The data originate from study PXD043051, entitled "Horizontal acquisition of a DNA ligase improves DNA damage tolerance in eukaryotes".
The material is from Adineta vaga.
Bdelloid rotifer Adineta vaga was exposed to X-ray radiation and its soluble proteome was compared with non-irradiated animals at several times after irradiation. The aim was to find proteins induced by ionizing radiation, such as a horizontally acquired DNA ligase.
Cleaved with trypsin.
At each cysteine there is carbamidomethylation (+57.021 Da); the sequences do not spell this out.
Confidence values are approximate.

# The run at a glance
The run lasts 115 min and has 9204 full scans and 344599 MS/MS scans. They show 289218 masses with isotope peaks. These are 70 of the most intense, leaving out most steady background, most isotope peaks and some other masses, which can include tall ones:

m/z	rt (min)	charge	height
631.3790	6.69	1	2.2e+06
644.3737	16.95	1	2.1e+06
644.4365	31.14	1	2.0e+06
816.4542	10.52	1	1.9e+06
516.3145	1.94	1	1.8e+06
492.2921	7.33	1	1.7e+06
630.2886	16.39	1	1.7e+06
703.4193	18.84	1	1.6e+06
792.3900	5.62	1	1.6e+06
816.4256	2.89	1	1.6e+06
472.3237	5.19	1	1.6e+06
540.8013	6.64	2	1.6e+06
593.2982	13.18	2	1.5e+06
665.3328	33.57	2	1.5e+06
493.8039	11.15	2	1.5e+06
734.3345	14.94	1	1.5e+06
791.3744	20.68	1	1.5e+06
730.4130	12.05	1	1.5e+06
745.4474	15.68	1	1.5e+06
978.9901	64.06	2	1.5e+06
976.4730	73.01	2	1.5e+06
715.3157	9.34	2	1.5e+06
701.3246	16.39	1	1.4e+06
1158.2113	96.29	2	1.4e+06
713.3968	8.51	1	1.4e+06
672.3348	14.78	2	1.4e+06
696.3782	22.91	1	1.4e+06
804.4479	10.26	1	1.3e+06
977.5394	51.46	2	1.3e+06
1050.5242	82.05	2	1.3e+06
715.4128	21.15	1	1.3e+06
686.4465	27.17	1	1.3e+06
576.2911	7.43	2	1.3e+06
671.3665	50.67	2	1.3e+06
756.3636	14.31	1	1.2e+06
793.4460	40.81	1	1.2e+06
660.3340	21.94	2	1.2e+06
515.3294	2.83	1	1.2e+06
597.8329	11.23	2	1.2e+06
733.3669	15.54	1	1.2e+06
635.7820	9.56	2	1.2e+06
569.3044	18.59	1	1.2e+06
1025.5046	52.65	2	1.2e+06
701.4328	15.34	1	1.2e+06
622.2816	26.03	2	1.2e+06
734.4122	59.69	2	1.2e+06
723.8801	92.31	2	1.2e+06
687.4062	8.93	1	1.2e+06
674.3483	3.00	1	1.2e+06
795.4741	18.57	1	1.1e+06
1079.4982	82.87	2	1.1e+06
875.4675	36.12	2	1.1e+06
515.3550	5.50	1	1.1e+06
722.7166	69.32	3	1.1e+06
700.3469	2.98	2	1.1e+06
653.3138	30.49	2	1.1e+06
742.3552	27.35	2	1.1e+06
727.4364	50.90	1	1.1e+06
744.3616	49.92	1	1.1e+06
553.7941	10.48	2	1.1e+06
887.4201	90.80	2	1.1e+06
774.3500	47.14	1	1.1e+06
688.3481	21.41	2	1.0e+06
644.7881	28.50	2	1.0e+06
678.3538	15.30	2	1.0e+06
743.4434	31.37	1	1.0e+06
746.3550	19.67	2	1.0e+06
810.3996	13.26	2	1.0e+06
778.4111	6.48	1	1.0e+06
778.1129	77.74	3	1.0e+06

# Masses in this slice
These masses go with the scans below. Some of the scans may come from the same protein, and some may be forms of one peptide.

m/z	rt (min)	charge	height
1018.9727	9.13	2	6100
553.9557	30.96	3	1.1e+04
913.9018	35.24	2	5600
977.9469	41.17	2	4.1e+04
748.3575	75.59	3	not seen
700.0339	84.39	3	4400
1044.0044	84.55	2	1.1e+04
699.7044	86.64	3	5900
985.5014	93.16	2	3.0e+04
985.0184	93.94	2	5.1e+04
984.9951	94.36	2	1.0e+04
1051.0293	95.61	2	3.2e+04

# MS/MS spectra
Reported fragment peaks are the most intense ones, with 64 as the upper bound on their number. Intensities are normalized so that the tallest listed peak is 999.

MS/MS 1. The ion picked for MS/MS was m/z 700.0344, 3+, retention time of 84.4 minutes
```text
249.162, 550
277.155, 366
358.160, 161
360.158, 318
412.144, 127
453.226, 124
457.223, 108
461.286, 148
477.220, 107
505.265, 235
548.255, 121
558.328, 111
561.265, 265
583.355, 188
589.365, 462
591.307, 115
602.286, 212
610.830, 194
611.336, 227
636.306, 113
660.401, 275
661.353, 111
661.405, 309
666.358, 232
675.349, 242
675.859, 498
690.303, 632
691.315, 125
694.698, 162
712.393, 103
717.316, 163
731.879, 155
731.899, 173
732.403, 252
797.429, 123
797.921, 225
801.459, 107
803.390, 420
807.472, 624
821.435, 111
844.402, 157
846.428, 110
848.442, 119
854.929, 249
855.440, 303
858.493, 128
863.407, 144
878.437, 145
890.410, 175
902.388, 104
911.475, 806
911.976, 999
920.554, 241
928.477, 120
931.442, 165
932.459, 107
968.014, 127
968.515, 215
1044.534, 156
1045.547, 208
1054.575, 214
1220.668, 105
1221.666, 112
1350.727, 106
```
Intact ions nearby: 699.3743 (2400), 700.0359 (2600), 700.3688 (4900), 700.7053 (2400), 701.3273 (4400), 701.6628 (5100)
Plausible peptides: {"YLIDMIEN[+0.9840]GQIFASINKK": 0.85, "YLIDMIENGQ[+0.9840]IFASINKK": 0.10}
Source protein: COP9 signalosome complex subunit 3 (IZO911_LOCUS10402, A0A813X6S2, Adineta steineri)
Ion assignments for the first candidate:
```text
249.162, 550 [a2]
277.155, 366 [b2]
358.160, 161 [int IEN[+0.9840]]
360.158, 318 [int IDM]
412.144, 127 [none]
453.226, 124 [none]
457.223, 108 [none]
461.286, 148 [none]
477.220, 107 [none]
505.265, 235 [b4]
548.255, 121 [none]
558.328, 111 [none]
561.265, 265 [none]
583.355, 188 [none]
589.365, 462 [y5]
591.307, 115 [none]
602.286, 212 [none]
610.830, 194 [y11^2]
611.336, 227 [y11^2 13C]
636.306, 113 [b5]
660.401, 275 [y6]
661.353, 111 [none]
661.405, 309 [none]
666.358, 232 [y12-18^2]
675.349, 242 [y12^2]
675.859, 498 [none]
690.303, 632 [none]
691.315, 125 [none]
694.698, 162 [none]
712.393, 103 [none]
717.316, 163 [none]
731.879, 155 [none]
731.899, 173 [y13^2]
732.403, 252 [y13^2 13C]
797.429, 123 [y14^2]
797.921, 225 [none]
801.459, 107 [none]
803.390, 420 [none]
807.472, 624 [y7]
821.435, 111 [none]
844.402, 157 [none]
846.428, 110 [y15-17^2]
848.442, 119 [none]
854.929, 249 [y15^2]
855.440, 303 [none]
858.493, 128 [none]
863.407, 144 [none]
878.437, 145 [b7]
890.410, 175 [none]
902.388, 104 [none]
911.475, 806 [y16^2]
911.976, 999 [y16^2 13C]
920.554, 241 [y8]
928.477, 120 [none]
931.442, 165 [none]
932.459, 107 [none]
968.014, 127 [y17^2]
968.515, 215 [y17^2 13C]
1044.534, 156 [none]
1045.547, 208 [none]
1054.575, 214 [none]
1220.668, 105 [y11]
1221.666, 112 [y11 13C]
1350.727, 106 [none]
```

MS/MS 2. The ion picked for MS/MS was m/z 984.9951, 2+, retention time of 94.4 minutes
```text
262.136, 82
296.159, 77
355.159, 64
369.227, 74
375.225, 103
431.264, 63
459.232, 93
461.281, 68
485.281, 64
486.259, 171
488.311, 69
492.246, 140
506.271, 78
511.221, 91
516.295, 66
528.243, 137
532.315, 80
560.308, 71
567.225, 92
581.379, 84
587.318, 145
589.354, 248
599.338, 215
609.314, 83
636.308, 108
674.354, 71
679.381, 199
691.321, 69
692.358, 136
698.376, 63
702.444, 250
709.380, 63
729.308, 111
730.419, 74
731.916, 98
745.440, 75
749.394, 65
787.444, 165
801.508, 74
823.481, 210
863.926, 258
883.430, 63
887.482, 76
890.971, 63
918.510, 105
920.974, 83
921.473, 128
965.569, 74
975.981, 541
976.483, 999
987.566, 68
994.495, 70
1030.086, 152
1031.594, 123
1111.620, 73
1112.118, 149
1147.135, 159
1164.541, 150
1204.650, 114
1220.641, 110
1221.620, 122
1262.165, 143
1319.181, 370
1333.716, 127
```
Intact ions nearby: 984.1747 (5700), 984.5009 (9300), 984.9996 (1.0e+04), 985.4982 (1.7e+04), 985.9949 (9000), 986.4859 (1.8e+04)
Plausible peptides: {"YLIDMIENGQIFASINK": 0.90}
Source protein: COP9 signalosome complex subunit 3 (IZO911_LOCUS10402, A0A813X6S2, Adineta steineri)
Ion assignments:
```text
262.136, 82 [none]
296.159, 77 [none]
355.159, 64 [none]
369.227, 74 [none]
375.225, 103 [none]
431.264, 63 [none]
459.232, 93 [none]
461.281, 68 [y4]
485.281, 64 [none]
486.259, 171 [none]
488.311, 69 [none]
492.246, 140 [none]
506.271, 78 [none]
511.221, 91 [none]
516.295, 66 [none]
528.243, 137 [none]
532.315, 80 [y5]
560.308, 71 [none]
567.225, 92 [none]
581.379, 84 [none]
587.318, 145 [none]
589.354, 248 [none]
599.338, 215 [none]
609.314, 83 [none]
636.308, 108 [b5]
674.354, 71 [none]
679.381, 199 [y6]
691.321, 69 [none]
692.358, 136 [none]
698.376, 63 [none]
702.444, 250 [none]
709.380, 63 [none]
729.308, 111 [none]
730.419, 74 [none]
731.916, 98 [none]
745.440, 75 [none]
749.394, 65 [b6]
787.444, 165 [none]
801.508, 74 [none]
823.481, 210 [none]
863.926, 258 [none]
883.430, 63 [none]
887.482, 76 [none]
890.971, 63 [none]
918.510, 105 [none]
920.974, 83 [none]
921.473, 128 [none]
965.569, 74 [none]
975.981, 541 [none]
976.483, 999 [none]
987.566, 68 [none]
994.495, 70 [none]
1030.086, 152 [none]
1031.594, 123 [none]
1111.620, 73 [none]
1112.118, 149 [none]
1147.135, 159 [none]
1164.541, 150 [none]
1204.650, 114 [none]
1220.641, 110 [y11]
1221.620, 122 [none]
1262.165, 143 [none]
1319.181, 370 [none]
1333.716, 127 [y12]
```

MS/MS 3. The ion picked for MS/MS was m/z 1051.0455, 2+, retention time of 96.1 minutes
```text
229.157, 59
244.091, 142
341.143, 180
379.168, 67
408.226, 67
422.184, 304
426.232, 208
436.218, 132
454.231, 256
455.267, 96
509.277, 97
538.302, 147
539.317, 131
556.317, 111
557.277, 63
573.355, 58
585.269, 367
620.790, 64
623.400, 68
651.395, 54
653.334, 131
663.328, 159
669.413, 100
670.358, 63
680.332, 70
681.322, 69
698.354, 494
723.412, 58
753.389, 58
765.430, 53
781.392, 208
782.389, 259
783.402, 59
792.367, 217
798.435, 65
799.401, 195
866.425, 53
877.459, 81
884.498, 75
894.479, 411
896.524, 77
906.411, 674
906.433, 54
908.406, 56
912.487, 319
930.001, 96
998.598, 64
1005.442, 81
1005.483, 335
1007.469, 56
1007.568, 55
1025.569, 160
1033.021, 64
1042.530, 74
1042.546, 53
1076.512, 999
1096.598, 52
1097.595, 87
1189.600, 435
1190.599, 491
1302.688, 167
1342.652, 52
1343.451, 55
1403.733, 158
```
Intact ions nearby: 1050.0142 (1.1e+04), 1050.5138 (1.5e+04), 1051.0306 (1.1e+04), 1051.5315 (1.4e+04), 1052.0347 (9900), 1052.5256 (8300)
Plausible peptides: unidentified

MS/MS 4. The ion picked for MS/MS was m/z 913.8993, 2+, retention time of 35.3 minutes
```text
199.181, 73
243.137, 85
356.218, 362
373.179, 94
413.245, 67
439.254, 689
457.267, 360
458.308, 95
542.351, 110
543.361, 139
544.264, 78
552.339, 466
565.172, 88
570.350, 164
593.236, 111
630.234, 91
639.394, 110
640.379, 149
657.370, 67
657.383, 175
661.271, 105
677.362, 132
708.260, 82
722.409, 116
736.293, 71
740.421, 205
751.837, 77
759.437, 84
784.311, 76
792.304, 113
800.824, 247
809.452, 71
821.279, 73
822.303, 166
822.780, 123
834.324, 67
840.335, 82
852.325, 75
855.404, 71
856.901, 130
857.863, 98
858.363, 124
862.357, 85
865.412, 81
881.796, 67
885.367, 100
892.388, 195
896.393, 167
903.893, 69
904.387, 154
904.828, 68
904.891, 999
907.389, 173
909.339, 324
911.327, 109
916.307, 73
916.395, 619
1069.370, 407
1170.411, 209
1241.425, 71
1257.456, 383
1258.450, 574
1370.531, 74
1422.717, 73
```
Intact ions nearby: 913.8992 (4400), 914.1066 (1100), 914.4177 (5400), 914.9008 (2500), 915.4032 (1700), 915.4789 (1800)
Plausible peptides: {"LLETISTCSNDCEER": 0.70, "LIETISTCSNDCEER": 0.30}
Source protein: SPIN90/Ldb17 leucine-rich domain-containing protein (EDS130_LOCUS8002, A0A813X5U6, Adineta ricciae)
Ion assignments for the first candidate:
```text
199.181, 73 [a2]
243.137, 85 [int LE]
356.218, 362 [b3]
373.179, 94 [none]
413.245, 67 [none]
439.254, 689 [b4-18]
457.267, 360 [b4]
458.308, 95 [none]
542.351, 110 [none]
543.361, 139 [none]
544.264, 78 [none]
552.339, 466 [b5-18]
565.172, 88 [none]
570.350, 164 [b5]
593.236, 111 [y4]
630.234, 91 [none]
639.394, 110 [none]
640.379, 149 [none]
657.370, 67 [none]
657.383, 175 [b6]
661.271, 105 [none]
677.362, 132 [none]
708.260, 82 [y5]
722.409, 116 [none]
736.293, 71 [y12^2]
740.421, 205 [b7-18]
751.837, 77 [none]
759.437, 84 [none]
784.311, 76 [none]
792.304, 113 [y13-17^2]
800.824, 247 [y13^2]
809.452, 71 [none]
821.279, 73 [none]
822.303, 166 [y6]
822.780, 123 [none]
834.324, 67 [none]
840.335, 82 [none]
852.325, 75 [none]
855.404, 71 [none]
856.901, 130 [none]
857.863, 98 [none]
858.363, 124 [none]
862.357, 85 [none]
865.412, 81 [none]
881.796, 67 [none]
885.367, 100 [none]
892.388, 195 [none]
896.393, 167 [none]
903.893, 69 [none]
904.387, 154 [none]
904.828, 68 [none]
904.891, 999 [p-18^2]
907.389, 173 [none]
909.339, 324 [y7]
911.327, 109 [none]
916.307, 73 [none]
916.395, 619 [none]
1069.370, 407 [y8]
1170.411, 209 [y9]
1241.425, 71 [none]
1257.456, 383 [y10]
1258.450, 574 [y10 13C]
1370.531, 74 [y11]
1422.717, 73 [none]
```

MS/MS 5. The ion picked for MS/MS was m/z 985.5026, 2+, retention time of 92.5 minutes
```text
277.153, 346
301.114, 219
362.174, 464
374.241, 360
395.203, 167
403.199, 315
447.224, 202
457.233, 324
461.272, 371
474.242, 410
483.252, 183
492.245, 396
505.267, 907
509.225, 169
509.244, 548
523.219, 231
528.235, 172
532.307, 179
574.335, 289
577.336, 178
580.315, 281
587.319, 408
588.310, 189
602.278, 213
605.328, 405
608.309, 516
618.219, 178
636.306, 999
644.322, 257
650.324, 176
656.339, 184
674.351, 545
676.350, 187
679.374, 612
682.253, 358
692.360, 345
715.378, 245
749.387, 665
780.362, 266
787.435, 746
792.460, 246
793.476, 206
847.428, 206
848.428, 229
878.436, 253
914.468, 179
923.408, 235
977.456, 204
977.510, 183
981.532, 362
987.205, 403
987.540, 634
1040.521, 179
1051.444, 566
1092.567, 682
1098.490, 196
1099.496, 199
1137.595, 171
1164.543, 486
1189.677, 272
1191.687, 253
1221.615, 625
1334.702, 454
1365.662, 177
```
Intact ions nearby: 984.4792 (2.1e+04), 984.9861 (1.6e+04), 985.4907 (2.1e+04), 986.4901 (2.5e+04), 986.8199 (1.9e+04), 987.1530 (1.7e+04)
Compared with scan 2, this peptide measures about 1.02 Da heavier. Recurring here: that scan's b5, b6, y4, y5 and y6. Shifted by that mass: scan 2's y12 to 1334.70.
Plausible peptides: {"YLIDMIEN[+0.9840]GQIFASINK": 0.80, "YLIDMIENGQ[+0.9840]IFASINK": 0.15}
Source protein: COP9 signalosome complex subunit 3 (IZO911_LOCUS10402, A0A813X6S2, Adineta steineri)
Ion assignments for the first candidate:
```text
277.153, 346 [b2]
301.114, 219 [int N[+0.9840]GQ]
362.174, 464 [none]
374.241, 360 [y3]
395.203, 167 [none]
403.199, 315 [none]
447.224, 202 [none]
457.233, 324 [none]
461.272, 371 [y4]
474.242, 410 [none]
483.252, 183 [none]
492.245, 396 [none]
505.267, 907 [b4]
509.225, 169 [none]
509.244, 548 [none]
523.219, 231 [none]
528.235, 172 [none]
532.307, 179 [y5]
574.335, 289 [none]
577.336, 178 [none]
580.315, 281 [none]
587.319, 408 [none]
588.310, 189 [none]
602.278, 213 [none]
605.328, 405 [none]
608.309, 516 [a5]
618.219, 178 [none]
636.306, 999 [b5]
644.322, 257 [none]
650.324, 176 [none]
656.339, 184 [none]
674.351, 545 [none]
676.350, 187 [none]
679.374, 612 [y6]
682.253, 358 [none]
692.360, 345 [none]
715.378, 245 [none]
749.387, 665 [b6]
780.362, 266 [none]
787.435, 746 [none]
792.460, 246 [y7]
793.476, 206 [none]
847.428, 206 [y15^2]
848.428, 229 [none]
878.436, 253 [b7]
914.468, 179 [none]
923.408, 235 [none]
977.456, 204 [none]
977.510, 183 [none]
981.532, 362 [none]
987.205, 403 [none]
987.540, 634 [none]
1040.521, 179 [none]
1051.444, 566 [none]
1092.567, 682 [y10]
1098.490, 196 [none]
1099.496, 199 [none]
1137.595, 171 [none]
1164.543, 486 [none]
1189.677, 272 [none]
1191.687, 253 [none]
1221.615, 625 [y11]
1334.702, 454 [y12]
1365.662, 177 [none]
```

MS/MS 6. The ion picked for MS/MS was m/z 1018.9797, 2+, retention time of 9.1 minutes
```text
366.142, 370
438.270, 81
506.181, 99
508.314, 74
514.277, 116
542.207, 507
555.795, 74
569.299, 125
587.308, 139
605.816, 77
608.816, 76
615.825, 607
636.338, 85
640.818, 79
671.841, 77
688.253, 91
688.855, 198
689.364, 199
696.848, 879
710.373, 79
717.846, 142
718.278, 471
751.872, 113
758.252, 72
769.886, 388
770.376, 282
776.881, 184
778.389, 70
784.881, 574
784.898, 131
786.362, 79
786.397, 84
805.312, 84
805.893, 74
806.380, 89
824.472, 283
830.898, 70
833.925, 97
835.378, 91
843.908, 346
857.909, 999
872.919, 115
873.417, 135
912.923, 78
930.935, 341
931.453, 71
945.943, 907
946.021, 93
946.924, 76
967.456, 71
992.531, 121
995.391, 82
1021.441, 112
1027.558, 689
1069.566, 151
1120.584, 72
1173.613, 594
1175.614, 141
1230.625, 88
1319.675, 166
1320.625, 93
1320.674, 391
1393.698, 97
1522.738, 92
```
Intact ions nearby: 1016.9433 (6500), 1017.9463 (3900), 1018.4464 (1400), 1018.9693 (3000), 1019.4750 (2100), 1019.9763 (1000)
Plausible peptides: unassigned

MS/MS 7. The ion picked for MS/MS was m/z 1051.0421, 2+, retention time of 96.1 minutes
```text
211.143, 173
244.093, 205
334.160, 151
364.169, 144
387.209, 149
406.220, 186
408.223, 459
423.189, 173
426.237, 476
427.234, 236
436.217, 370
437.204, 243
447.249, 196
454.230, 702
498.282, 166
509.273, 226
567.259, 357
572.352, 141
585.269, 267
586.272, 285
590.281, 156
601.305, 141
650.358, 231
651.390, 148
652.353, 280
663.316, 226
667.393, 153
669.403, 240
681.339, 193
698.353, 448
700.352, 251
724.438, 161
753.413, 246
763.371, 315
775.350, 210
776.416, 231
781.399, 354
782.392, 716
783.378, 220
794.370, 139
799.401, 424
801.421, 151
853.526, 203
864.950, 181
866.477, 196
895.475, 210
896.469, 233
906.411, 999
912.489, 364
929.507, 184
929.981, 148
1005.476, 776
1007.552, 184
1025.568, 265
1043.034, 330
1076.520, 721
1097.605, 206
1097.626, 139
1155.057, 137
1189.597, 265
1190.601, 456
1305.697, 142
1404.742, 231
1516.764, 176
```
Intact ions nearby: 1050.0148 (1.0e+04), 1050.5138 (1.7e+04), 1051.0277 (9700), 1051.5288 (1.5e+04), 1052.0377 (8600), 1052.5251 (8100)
Plausible peptides: no reliable match

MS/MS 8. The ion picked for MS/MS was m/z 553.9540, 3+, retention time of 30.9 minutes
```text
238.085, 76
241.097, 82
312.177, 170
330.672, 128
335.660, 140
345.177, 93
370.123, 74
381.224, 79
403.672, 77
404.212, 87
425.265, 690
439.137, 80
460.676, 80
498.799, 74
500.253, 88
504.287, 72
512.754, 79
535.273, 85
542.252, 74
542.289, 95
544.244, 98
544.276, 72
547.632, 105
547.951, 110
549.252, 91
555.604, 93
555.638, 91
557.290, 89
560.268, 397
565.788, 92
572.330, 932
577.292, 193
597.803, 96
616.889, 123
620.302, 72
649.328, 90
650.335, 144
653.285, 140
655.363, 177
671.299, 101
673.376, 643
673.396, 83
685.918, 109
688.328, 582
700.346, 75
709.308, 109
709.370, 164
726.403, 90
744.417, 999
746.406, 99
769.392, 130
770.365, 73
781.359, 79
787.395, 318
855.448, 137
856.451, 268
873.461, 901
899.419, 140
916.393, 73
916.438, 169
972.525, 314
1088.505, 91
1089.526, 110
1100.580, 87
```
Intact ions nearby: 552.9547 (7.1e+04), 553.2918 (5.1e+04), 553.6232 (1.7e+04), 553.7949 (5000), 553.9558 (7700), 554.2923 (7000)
Plausible peptides: {"DKTSQNIEATFIHR": 0.99}
Source protein: G domain-containing protein (EDS130_LOCUS19631, A0A814NJN0, Adineta ricciae)
Ion assignments:
```text
238.085, 76 [none]
241.097, 82 [none]
312.177, 170 [y2]
330.672, 128 [none]
335.660, 140 [none]
345.177, 93 [b3]
370.123, 74 [none]
381.224, 79 [none]
403.672, 77 [none]
404.212, 87 [none]
425.265, 690 [y3]
439.137, 80 [none]
460.676, 80 [none]
498.799, 74 [none]
500.253, 88 [none]
504.287, 72 [none]
512.754, 79 [none]
535.273, 85 [none]
542.252, 74 [b5-18]
542.289, 95 [y9-17^2]
544.244, 98 [none]
544.276, 72 [none]
547.632, 105 [none]
547.951, 110 [p-18^3]
549.252, 91 [none]
555.604, 93 [none]
555.638, 91 [none]
557.290, 89 [none]
560.268, 397 [b5]
565.788, 92 [none]
572.330, 932 [y4]
577.292, 193 [none]
597.803, 96 [none]
616.889, 123 [none]
620.302, 72 [none]
649.328, 90 [y11-18^2]
650.335, 144 [none]
653.285, 140 [none]
655.363, 177 [y5-18]
671.299, 101 [none]
673.376, 643 [y5]
673.396, 83 [none]
685.918, 109 [none]
688.328, 582 [none]
700.346, 75 [y12-17^2]
709.308, 109 [none]
709.370, 164 [none]
726.403, 90 [y6-18]
744.417, 999 [y6]
746.406, 99 [none]
769.392, 130 [b7-18]
770.365, 73 [b7-17]
781.359, 79 [none]
787.395, 318 [b7]
855.448, 137 [y7-18]
856.451, 268 [none]
873.461, 901 [y7]
899.419, 140 [b8-17]
916.393, 73 [none]
916.438, 169 [b8]
972.525, 314 [none]
1088.505, 91 [none]
1089.526, 110 [none]
1100.580, 87 [y9]
```

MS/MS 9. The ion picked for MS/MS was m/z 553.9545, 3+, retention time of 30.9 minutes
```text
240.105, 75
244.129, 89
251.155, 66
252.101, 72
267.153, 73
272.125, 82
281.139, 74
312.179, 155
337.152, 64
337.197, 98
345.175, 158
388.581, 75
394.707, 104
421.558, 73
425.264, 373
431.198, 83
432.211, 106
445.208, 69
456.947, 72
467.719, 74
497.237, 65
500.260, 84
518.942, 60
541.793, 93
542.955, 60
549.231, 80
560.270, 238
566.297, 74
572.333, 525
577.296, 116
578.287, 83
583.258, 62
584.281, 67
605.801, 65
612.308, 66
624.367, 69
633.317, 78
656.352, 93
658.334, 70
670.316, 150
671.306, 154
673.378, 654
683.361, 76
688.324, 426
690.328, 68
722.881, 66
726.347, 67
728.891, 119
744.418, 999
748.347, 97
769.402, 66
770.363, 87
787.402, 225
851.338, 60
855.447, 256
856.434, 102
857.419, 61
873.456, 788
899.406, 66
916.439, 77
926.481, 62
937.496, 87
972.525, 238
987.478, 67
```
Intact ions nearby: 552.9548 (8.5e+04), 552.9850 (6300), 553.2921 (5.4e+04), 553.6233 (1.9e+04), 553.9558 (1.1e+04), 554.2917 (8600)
Same precursor as scan 8 and at about the same time. Shared peaks include scan 8's b7, b8, y2, y3, y4, y5, y6 and y7.
Plausible peptides: {"DKTSQNIEATFIHR": 0.99}
Source protein: G domain-containing protein (EDS130_LOCUS19631, A0A814NJN0, Adineta ricciae)
Ion assignments:
```text
240.105, 75 [none]
244.129, 89 [b2]
251.155, 66 [none]
252.101, 72 [none]
267.153, 73 [none]
272.125, 82 [b5-17^2]
281.139, 74 [none]
312.179, 155 [y2]
337.152, 64 [none]
337.197, 98 [y5^2]
345.175, 158 [b3]
388.581, 75 [none]
394.707, 104 [none]
421.558, 73 [none]
425.264, 373 [y3]
431.198, 83 [none]
432.211, 106 [b4]
445.208, 69 [none]
456.947, 72 [none]
467.719, 74 [none]
497.237, 65 [none]
500.260, 84 [none]
518.942, 60 [none]
541.793, 93 [y9-18^2]
542.955, 60 [none]
549.231, 80 [none]
560.270, 238 [b5]
566.297, 74 [none]
572.333, 525 [y4]
577.296, 116 [none]
578.287, 83 [none]
583.258, 62 [none]
584.281, 67 [none]
605.801, 65 [none]
612.308, 66 [none]
624.367, 69 [none]
633.317, 78 [none]
656.352, 93 [y5-17]
658.334, 70 [y11^2]
670.316, 150 [none]
671.306, 154 [none]
673.378, 654 [y5]
683.361, 76 [none]
688.324, 426 [none]
690.328, 68 [none]
722.881, 66 [none]
726.347, 67 [none]
728.891, 119 [none]
744.418, 999 [y6]
748.347, 97 [none]
769.402, 66 [none]
770.363, 87 [b7-17]
787.402, 225 [b7]
851.338, 60 [none]
855.447, 256 [y7-18]
856.434, 102 [y7-17]
857.419, 61 [none]
873.456, 788 [y7]
899.406, 66 [b8-17]
916.439, 77 [b8]
926.481, 62 [none]
937.496, 87 [none]
972.525, 238 [none]
987.478, 67 [b9]
```

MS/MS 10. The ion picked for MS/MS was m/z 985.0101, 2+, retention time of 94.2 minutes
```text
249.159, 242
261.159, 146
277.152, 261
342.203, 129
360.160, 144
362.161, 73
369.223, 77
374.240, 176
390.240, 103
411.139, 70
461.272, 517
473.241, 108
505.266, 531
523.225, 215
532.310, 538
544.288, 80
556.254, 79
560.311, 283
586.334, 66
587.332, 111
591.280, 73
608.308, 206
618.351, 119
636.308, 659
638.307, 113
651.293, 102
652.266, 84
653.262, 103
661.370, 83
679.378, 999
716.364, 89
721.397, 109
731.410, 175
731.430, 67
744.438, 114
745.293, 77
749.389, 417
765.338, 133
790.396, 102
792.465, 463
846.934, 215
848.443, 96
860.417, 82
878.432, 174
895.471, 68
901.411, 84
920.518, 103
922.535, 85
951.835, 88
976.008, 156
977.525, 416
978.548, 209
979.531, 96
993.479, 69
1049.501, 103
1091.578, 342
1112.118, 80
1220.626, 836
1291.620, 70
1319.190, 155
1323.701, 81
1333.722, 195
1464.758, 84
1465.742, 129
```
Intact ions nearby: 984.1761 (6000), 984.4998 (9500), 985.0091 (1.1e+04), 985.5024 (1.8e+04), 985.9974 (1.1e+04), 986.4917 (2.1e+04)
Same precursor as scan 2 and at about the same time. The peaks in common include scan 2's b5, b6, y4, y5, y6, y11 and y12.
Plausible peptides: {"YLIDMIENGQIFASINK": 0.99}
Source protein: COP9 signalosome complex subunit 3 (IZO911_LOCUS10402, A0A813X6S2, Adineta steineri)
Ion assignments:
```text
249.159, 242 [a2]
261.159, 146 [y2]
277.152, 261 [b2]
342.203, 129 [int LID]
360.160, 144 [int IDM]
362.161, 73 [none]
369.223, 77 [none]
374.240, 176 [y3]
390.240, 103 [b3]
411.139, 70 [none]
461.272, 517 [y4]
473.241, 108 [int LIDM]
505.266, 531 [b4]
523.225, 215 [none]
532.310, 538 [y5]
544.288, 80 [none]
556.254, 79 [none]
560.311, 283 [none]
586.334, 66 [none]
587.332, 111 [none]
591.280, 73 [none]
608.308, 206 [a5]
618.351, 119 [none]
636.308, 659 [b5]
638.307, 113 [none]
651.293, 102 [none]
652.266, 84 [none]
653.262, 103 [none]
661.370, 83 [y6-18]
679.378, 999 [y6]
716.364, 89 [none]
721.397, 109 [a6]
731.410, 175 [none]
731.430, 67 [none]
744.438, 114 [none]
745.293, 77 [none]
749.389, 417 [b6]
765.338, 133 [none]
790.396, 102 [y14^2]
792.465, 463 [y7]
846.934, 215 [y15^2]
848.443, 96 [none]
860.417, 82 [b7-18]
878.432, 174 [b7]
895.471, 68 [none]
901.411, 84 [none]
920.518, 103 [y8]
922.535, 85 [none]
951.835, 88 [none]
976.008, 156 [p-18^2]
977.525, 416 [none]
978.548, 209 [none]
979.531, 96 [none]
993.479, 69 [none]
1049.501, 103 [b9]
1091.578, 342 [y10]
1112.118, 80 [none]
1220.626, 836 [y11]
1291.620, 70 [none]
1319.190, 155 [none]
1323.701, 81 [none]
1333.722, 195 [y12]
1464.758, 84 [y13]
1465.742, 129 [none]
```

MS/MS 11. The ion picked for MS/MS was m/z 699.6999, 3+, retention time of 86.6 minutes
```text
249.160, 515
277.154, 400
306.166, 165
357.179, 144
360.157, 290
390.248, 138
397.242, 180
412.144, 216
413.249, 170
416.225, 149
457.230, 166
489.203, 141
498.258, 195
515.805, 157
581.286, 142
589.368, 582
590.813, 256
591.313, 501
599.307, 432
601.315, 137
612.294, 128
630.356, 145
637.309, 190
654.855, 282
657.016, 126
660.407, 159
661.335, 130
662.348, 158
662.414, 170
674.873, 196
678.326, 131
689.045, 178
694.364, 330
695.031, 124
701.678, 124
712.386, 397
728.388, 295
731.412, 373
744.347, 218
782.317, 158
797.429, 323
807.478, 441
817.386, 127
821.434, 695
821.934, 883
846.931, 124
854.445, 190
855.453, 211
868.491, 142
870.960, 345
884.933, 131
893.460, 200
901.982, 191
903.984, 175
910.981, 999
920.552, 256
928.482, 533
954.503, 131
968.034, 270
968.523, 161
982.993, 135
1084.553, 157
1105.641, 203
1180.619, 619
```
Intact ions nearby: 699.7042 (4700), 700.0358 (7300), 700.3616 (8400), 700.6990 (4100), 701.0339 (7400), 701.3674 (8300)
Compared with scan 1, this peptide measures about 1.00 Da lighter. The peaks in common include that scan's b2, y5, y6, y7 and y8. Moved by the same mass, divided by the ion's charge: that scan's y13^2 to 731.41, y15^2 to 854.45, y16^2 to 910.98.
Plausible peptides: {"YLIDMIENGQIFASINKK": 0.90}
Source protein: COP9 signalosome complex subunit 3 (IZO911_LOCUS10402, A0A813X6S2, Adineta steineri)
Ion assignments:
```text
249.160, 515 [a2]
277.154, 400 [b2]
306.166, 165 [none]
357.179, 144 [int IEN]
360.157, 290 [int IDM]
390.248, 138 [none]
397.242, 180 [none]
412.144, 216 [none]
413.249, 170 [none]
416.225, 149 [none]
457.230, 166 [none]
489.203, 141 [int DMIE]
498.258, 195 [none]
515.805, 157 [y9-18^2]
581.286, 142 [none]
589.368, 582 [y5]
590.813, 256 [none]
591.313, 501 [none]
599.307, 432 [none]
601.315, 137 [none]
612.294, 128 [none]
630.356, 145 [none]
637.309, 190 [none]
654.855, 282 [none]
657.016, 126 [none]
660.407, 159 [y6]
661.335, 130 [none]
662.348, 158 [none]
662.414, 170 [none]
674.873, 196 [y12^2]
678.326, 131 [none]
689.045, 178 [none]
694.364, 330 [none]
695.031, 124 [none]
701.678, 124 [none]
712.386, 397 [none]
728.388, 295 [none]
731.412, 373 [y13^2]
744.347, 218 [none]
782.317, 158 [none]
797.429, 323 [none]
807.478, 441 [y7]
817.386, 127 [none]
821.434, 695 [none]
821.934, 883 [none]
846.931, 124 [none]
854.445, 190 [y15^2]
855.453, 211 [none]
868.491, 142 [none]
870.960, 345 [none]
884.933, 131 [none]
893.460, 200 [none]
901.982, 191 [y16-18^2]
903.984, 175 [none]
910.981, 999 [y16^2]
920.552, 256 [y8]
928.482, 533 [none]
954.503, 131 [none]
968.034, 270 [none]
968.523, 161 [none]
982.993, 135 [none]
1084.553, 157 [none]
1105.641, 203 [y10]
1180.619, 619 [none]
```
Probable second peptide in the scan: EIDVWFKPEEILTWHR/3 at m/z 700.03, with b4 at 457.23, y3 at 498.26, y4 at 599.31, y9 at 1180.62

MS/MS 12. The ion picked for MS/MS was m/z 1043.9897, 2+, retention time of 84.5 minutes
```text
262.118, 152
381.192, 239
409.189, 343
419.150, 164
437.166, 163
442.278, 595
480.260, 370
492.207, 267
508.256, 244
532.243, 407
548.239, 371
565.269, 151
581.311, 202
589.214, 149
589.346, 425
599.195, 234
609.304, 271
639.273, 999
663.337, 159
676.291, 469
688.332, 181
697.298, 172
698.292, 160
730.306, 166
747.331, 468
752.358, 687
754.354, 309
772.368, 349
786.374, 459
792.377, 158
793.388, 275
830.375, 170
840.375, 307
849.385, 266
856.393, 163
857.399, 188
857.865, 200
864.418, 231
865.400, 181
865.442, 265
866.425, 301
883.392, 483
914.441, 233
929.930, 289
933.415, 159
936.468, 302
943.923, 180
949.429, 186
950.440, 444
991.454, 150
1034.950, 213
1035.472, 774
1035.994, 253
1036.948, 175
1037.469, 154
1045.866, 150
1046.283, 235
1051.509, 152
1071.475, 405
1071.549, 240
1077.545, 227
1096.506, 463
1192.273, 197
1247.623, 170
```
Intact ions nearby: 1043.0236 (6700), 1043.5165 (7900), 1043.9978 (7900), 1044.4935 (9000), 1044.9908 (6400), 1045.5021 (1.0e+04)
Plausible peptides: {"DLFGDQATTSDALLFDSDR": 0.99}
Source protein: SPIN90/Ldb17 leucine-rich domain-containing protein (EDS130_LOCUS8002, A0A813X5U6, Adineta ricciae)
Ion assignments:
```text
262.118, 152 [none]
381.192, 239 [none]
409.189, 343 [none]
419.150, 164 [none]
437.166, 163 [none]
442.278, 595 [none]
480.260, 370 [none]
492.207, 267 [y4]
508.256, 244 [none]
532.243, 407 [none]
548.239, 371 [b5]
565.269, 151 [none]
581.311, 202 [none]
589.214, 149 [none]
589.346, 425 [none]
599.195, 234 [none]
609.304, 271 [none]
639.273, 999 [y5]
663.337, 159 [none]
676.291, 469 [b6]
688.332, 181 [none]
697.298, 172 [none]
698.292, 160 [none]
730.306, 166 [b7-17]
747.331, 468 [b7]
752.358, 687 [y6]
754.354, 309 [none]
772.368, 349 [none]
786.374, 459 [none]
792.377, 158 [none]
793.388, 275 [none]
830.375, 170 [b8-18]
840.375, 307 [none]
849.385, 266 [none]
856.393, 163 [y16^2]
857.399, 188 [none]
857.865, 200 [none]
864.418, 231 [none]
865.400, 181 [none]
865.442, 265 [y7]
866.425, 301 [none]
883.392, 483 [none]
914.441, 233 [none]
929.930, 289 [y17^2]
933.415, 159 [none]
936.468, 302 [y8]
943.923, 180 [none]
949.429, 186 [b9]
950.440, 444 [none]
991.454, 150 [none]
1034.950, 213 [none]
1035.472, 774 [p-17^2]
1035.994, 253 [none]
1036.948, 175 [none]
1037.469, 154 [none]
1045.866, 150 [none]
1046.283, 235 [none]
1051.509, 152 [y9]
1071.475, 405 [none]
1071.549, 240 [none]
1077.545, 227 [none]
1096.506, 463 [none]
1192.273, 197 [none]
1247.623, 170 [none]
```
Probable second peptide in the scan: GFGFVTYEDTSSVEDFMR/2 at m/z 1043.96, with b3 at 262.12, b4 at 409.19, b5 at 508.26, b6 at 609.30, y5 at 697.30, b7 at 772.37, y9 at 1071.48

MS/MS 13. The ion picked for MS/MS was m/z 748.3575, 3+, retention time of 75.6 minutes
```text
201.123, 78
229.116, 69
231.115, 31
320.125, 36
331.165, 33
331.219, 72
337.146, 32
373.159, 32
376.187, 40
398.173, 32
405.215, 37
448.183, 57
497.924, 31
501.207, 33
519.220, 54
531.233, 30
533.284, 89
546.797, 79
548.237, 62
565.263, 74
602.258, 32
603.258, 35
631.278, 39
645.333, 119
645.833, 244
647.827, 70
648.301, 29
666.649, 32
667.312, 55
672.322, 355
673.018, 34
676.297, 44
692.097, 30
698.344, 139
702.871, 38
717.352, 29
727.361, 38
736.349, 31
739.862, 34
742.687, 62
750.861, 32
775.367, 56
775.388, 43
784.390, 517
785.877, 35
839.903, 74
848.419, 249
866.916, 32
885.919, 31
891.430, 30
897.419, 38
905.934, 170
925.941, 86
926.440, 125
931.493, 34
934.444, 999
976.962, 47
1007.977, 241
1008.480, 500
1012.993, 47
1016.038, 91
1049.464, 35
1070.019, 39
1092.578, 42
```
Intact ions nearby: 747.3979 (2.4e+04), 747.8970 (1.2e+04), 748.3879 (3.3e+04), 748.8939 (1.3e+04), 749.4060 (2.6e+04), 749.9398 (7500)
Compared with scan 12, this peptide measures about 156.09 Da heavier. Recurring here: that scan's b5 and b6. Shifted by that mass, divided by the ion's charge: that scan's y4 to 648.30 (y5 here), y8 to 1092.58 (y9 here), y16^2 to 934.44 (y17^2 here), y17^2 to 1007.98 (y18^2 here).
Plausible peptides: {"DLFGDQATTSDALLFDSDRR": 0.99}
Source protein: SPIN90/Ldb17 leucine-rich domain-containing protein (EDS130_LOCUS8002, A0A813X5U6, Adineta ricciae)
Ion assignments:
```text
201.123, 78 [a2]
229.116, 69 [b2]
231.115, 31 [none]
320.125, 36 [int FGD]
331.165, 33 [none]
331.219, 72 [y2]
337.146, 32 [none]
373.159, 32 [none]
376.187, 40 [b3]
398.173, 32 [none]
405.215, 37 [none]
448.183, 57 [int FGDQ]
497.924, 31 [none]
501.207, 33 [none]
519.220, 54 [none]
531.233, 30 [none]
533.284, 89 [y4]
546.797, 79 [y9^2]
548.237, 62 [b5]
565.263, 74 [none]
602.258, 32 [none]
603.258, 35 [none]
631.278, 39 [y5-17]
645.333, 119 [none]
645.833, 244 [none]
647.827, 70 [y11^2]
648.301, 29 [y5]
666.649, 32 [none]
667.312, 55 [none]
672.322, 355 [y18^3]
673.018, 34 [none]
676.297, 44 [b6]
692.097, 30 [none]
698.344, 139 [y12^2]
702.871, 38 [none]
717.352, 29 [none]
727.361, 38 [none]
736.349, 31 [none]
739.862, 34 [y13-18^2]
742.687, 62 [p-17^3]
750.861, 32 [none]
775.367, 56 [none]
775.388, 43 [y14-18^2]
784.390, 517 [y14^2]
785.877, 35 [none]
839.903, 74 [y15-17^2]
848.419, 249 [y15^2]
866.916, 32 [none]
885.919, 31 [none]
891.430, 30 [y7-17]
897.419, 38 [y16-17^2]
905.934, 170 [y16^2]
925.941, 86 [y17-17^2]
926.440, 125 [y17-17^2 13C]
931.493, 34 [none]
934.444, 999 [y17^2]
976.962, 47 [none]
1007.977, 241 [y18^2]
1008.480, 500 [y18^2 13C]
1012.993, 47 [none]
1016.038, 91 [none]
1049.464, 35 [none]
1070.019, 39 [none]
1092.578, 42 [y9]
```

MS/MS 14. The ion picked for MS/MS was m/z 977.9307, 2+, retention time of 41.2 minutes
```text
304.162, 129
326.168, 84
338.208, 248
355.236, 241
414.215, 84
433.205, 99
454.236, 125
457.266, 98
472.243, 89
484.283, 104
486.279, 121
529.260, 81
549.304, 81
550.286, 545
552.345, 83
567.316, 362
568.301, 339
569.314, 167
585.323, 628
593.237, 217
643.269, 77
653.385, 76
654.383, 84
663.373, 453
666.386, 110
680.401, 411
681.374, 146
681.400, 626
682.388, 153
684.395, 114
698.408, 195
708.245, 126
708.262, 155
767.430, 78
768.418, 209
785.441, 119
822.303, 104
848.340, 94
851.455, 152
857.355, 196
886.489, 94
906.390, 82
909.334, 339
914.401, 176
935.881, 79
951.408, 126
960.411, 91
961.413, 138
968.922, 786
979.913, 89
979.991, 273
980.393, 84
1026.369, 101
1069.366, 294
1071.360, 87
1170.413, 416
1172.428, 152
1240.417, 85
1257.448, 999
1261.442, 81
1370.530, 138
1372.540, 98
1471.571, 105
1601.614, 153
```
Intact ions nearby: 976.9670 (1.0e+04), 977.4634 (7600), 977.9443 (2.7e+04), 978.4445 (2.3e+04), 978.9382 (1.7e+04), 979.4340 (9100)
Plausible peptides: {"QLLETISTCSNDCEER": 0.95}
Source protein: SPIN90/Ldb17 leucine-rich domain-containing protein (EDS130_LOCUS8002, A0A813X5U6, Adineta ricciae)
Ion assignments:
```text
304.162, 129 [y2]
326.168, 84 [none]
338.208, 248 [b3-17]
355.236, 241 [b3]
414.215, 84 [none]
433.205, 99 [y3]
454.236, 125 [none]
457.266, 98 [int LLET]
472.243, 89 [none]
484.283, 104 [none]
486.279, 121 [none]
529.260, 81 [none]
549.304, 81 [none]
550.286, 545 [none]
552.345, 83 [none]
567.316, 362 [b5-18]
568.301, 339 [b5-17]
569.314, 167 [none]
585.323, 628 [b5]
593.237, 217 [y4]
643.269, 77 [none]
653.385, 76 [none]
654.383, 84 [none]
663.373, 453 [none]
666.386, 110 [none]
680.401, 411 [b6-18]
681.374, 146 [b6-17]
681.400, 626 [none]
682.388, 153 [none]
684.395, 114 [none]
698.408, 195 [b6]
708.245, 126 [none]
708.262, 155 [y5]
767.430, 78 [b7-18]
768.418, 209 [b7-17]
785.441, 119 [b7]
822.303, 104 [y6]
848.340, 94 [none]
851.455, 152 [none]
857.355, 196 [y14^2]
886.489, 94 [b8]
906.390, 82 [none]
909.334, 339 [y7]
914.401, 176 [none]
935.881, 79 [none]
951.408, 126 [none]
960.411, 91 [none]
961.413, 138 [none]
968.922, 786 [p-18^2]
979.913, 89 [none]
979.991, 273 [none]
980.393, 84 [none]
1026.369, 101 [none]
1069.366, 294 [y8]
1071.360, 87 [none]
1170.413, 416 [y9]
1172.428, 152 [none]
1240.417, 85 [y10-17]
1257.448, 999 [y10]
1261.442, 81 [none]
1370.530, 138 [y11]
1372.540, 98 [none]
1471.571, 105 [y12]
1601.614, 153 [none]
```

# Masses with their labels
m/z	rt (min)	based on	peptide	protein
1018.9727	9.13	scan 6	unknown	-
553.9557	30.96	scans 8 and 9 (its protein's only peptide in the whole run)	DKTSQNIEATFIHR	G domain-containing protein (A0A814NJN0) (rests on one peptide)
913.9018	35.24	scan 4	LLETISTCSNDCEER (I or L uncertain)	SPIN90/Ldb17 leucine-rich domain-containing protein (A0A813X5U6)
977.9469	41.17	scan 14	QLLETISTCSNDCEER	SPIN90/Ldb17 leucine-rich domain-containing protein (A0A813X5U6)
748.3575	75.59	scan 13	DLFGDQATTSDALLFDSDRR	SPIN90/Ldb17 leucine-rich domain-containing protein (A0A813X5U6)
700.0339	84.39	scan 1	YLIDMIEN[+0.9840]GQIFASINKK (site uncertain)	COP9 signalosome complex subunit 3 (A0A813X6S2)
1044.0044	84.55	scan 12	DLFGDQATTSDALLFDSDR	SPIN90/Ldb17 leucine-rich domain-containing protein (A0A813X5U6)
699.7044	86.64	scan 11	YLIDMIENGQIFASINKK	COP9 signalosome complex subunit 3 (A0A813X6S2)
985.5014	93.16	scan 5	YLIDMIEN[+0.9840]GQIFASINK (site uncertain)	COP9 signalosome complex subunit 3 (A0A813X6S2)
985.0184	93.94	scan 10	YLIDMIENGQIFASINK	COP9 signalosome complex subunit 3 (A0A813X6S2)
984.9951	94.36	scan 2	YLIDMIENGQIFASINK	COP9 signalosome complex subunit 3 (A0A813X6S2)
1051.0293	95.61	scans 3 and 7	unknown	-

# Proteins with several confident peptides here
- Scans 1, 2, 5, 10 and 11: 2 peptides of COP9 signalosome complex subunit 3 (IZO911_LOCUS10402, A0A813X6S2, Adineta steineri). These scans cover residues 368-385 of its 452 residues.
- Scans 4, 12, 13 and 14: 4 peptides of SPIN90/Ldb17 leucine-rich domain-containing protein (EDS130_LOCUS8002, A0A813X5U6, Adineta ricciae). These scans cover residues 86-101 and 323-342 of its 429 residues.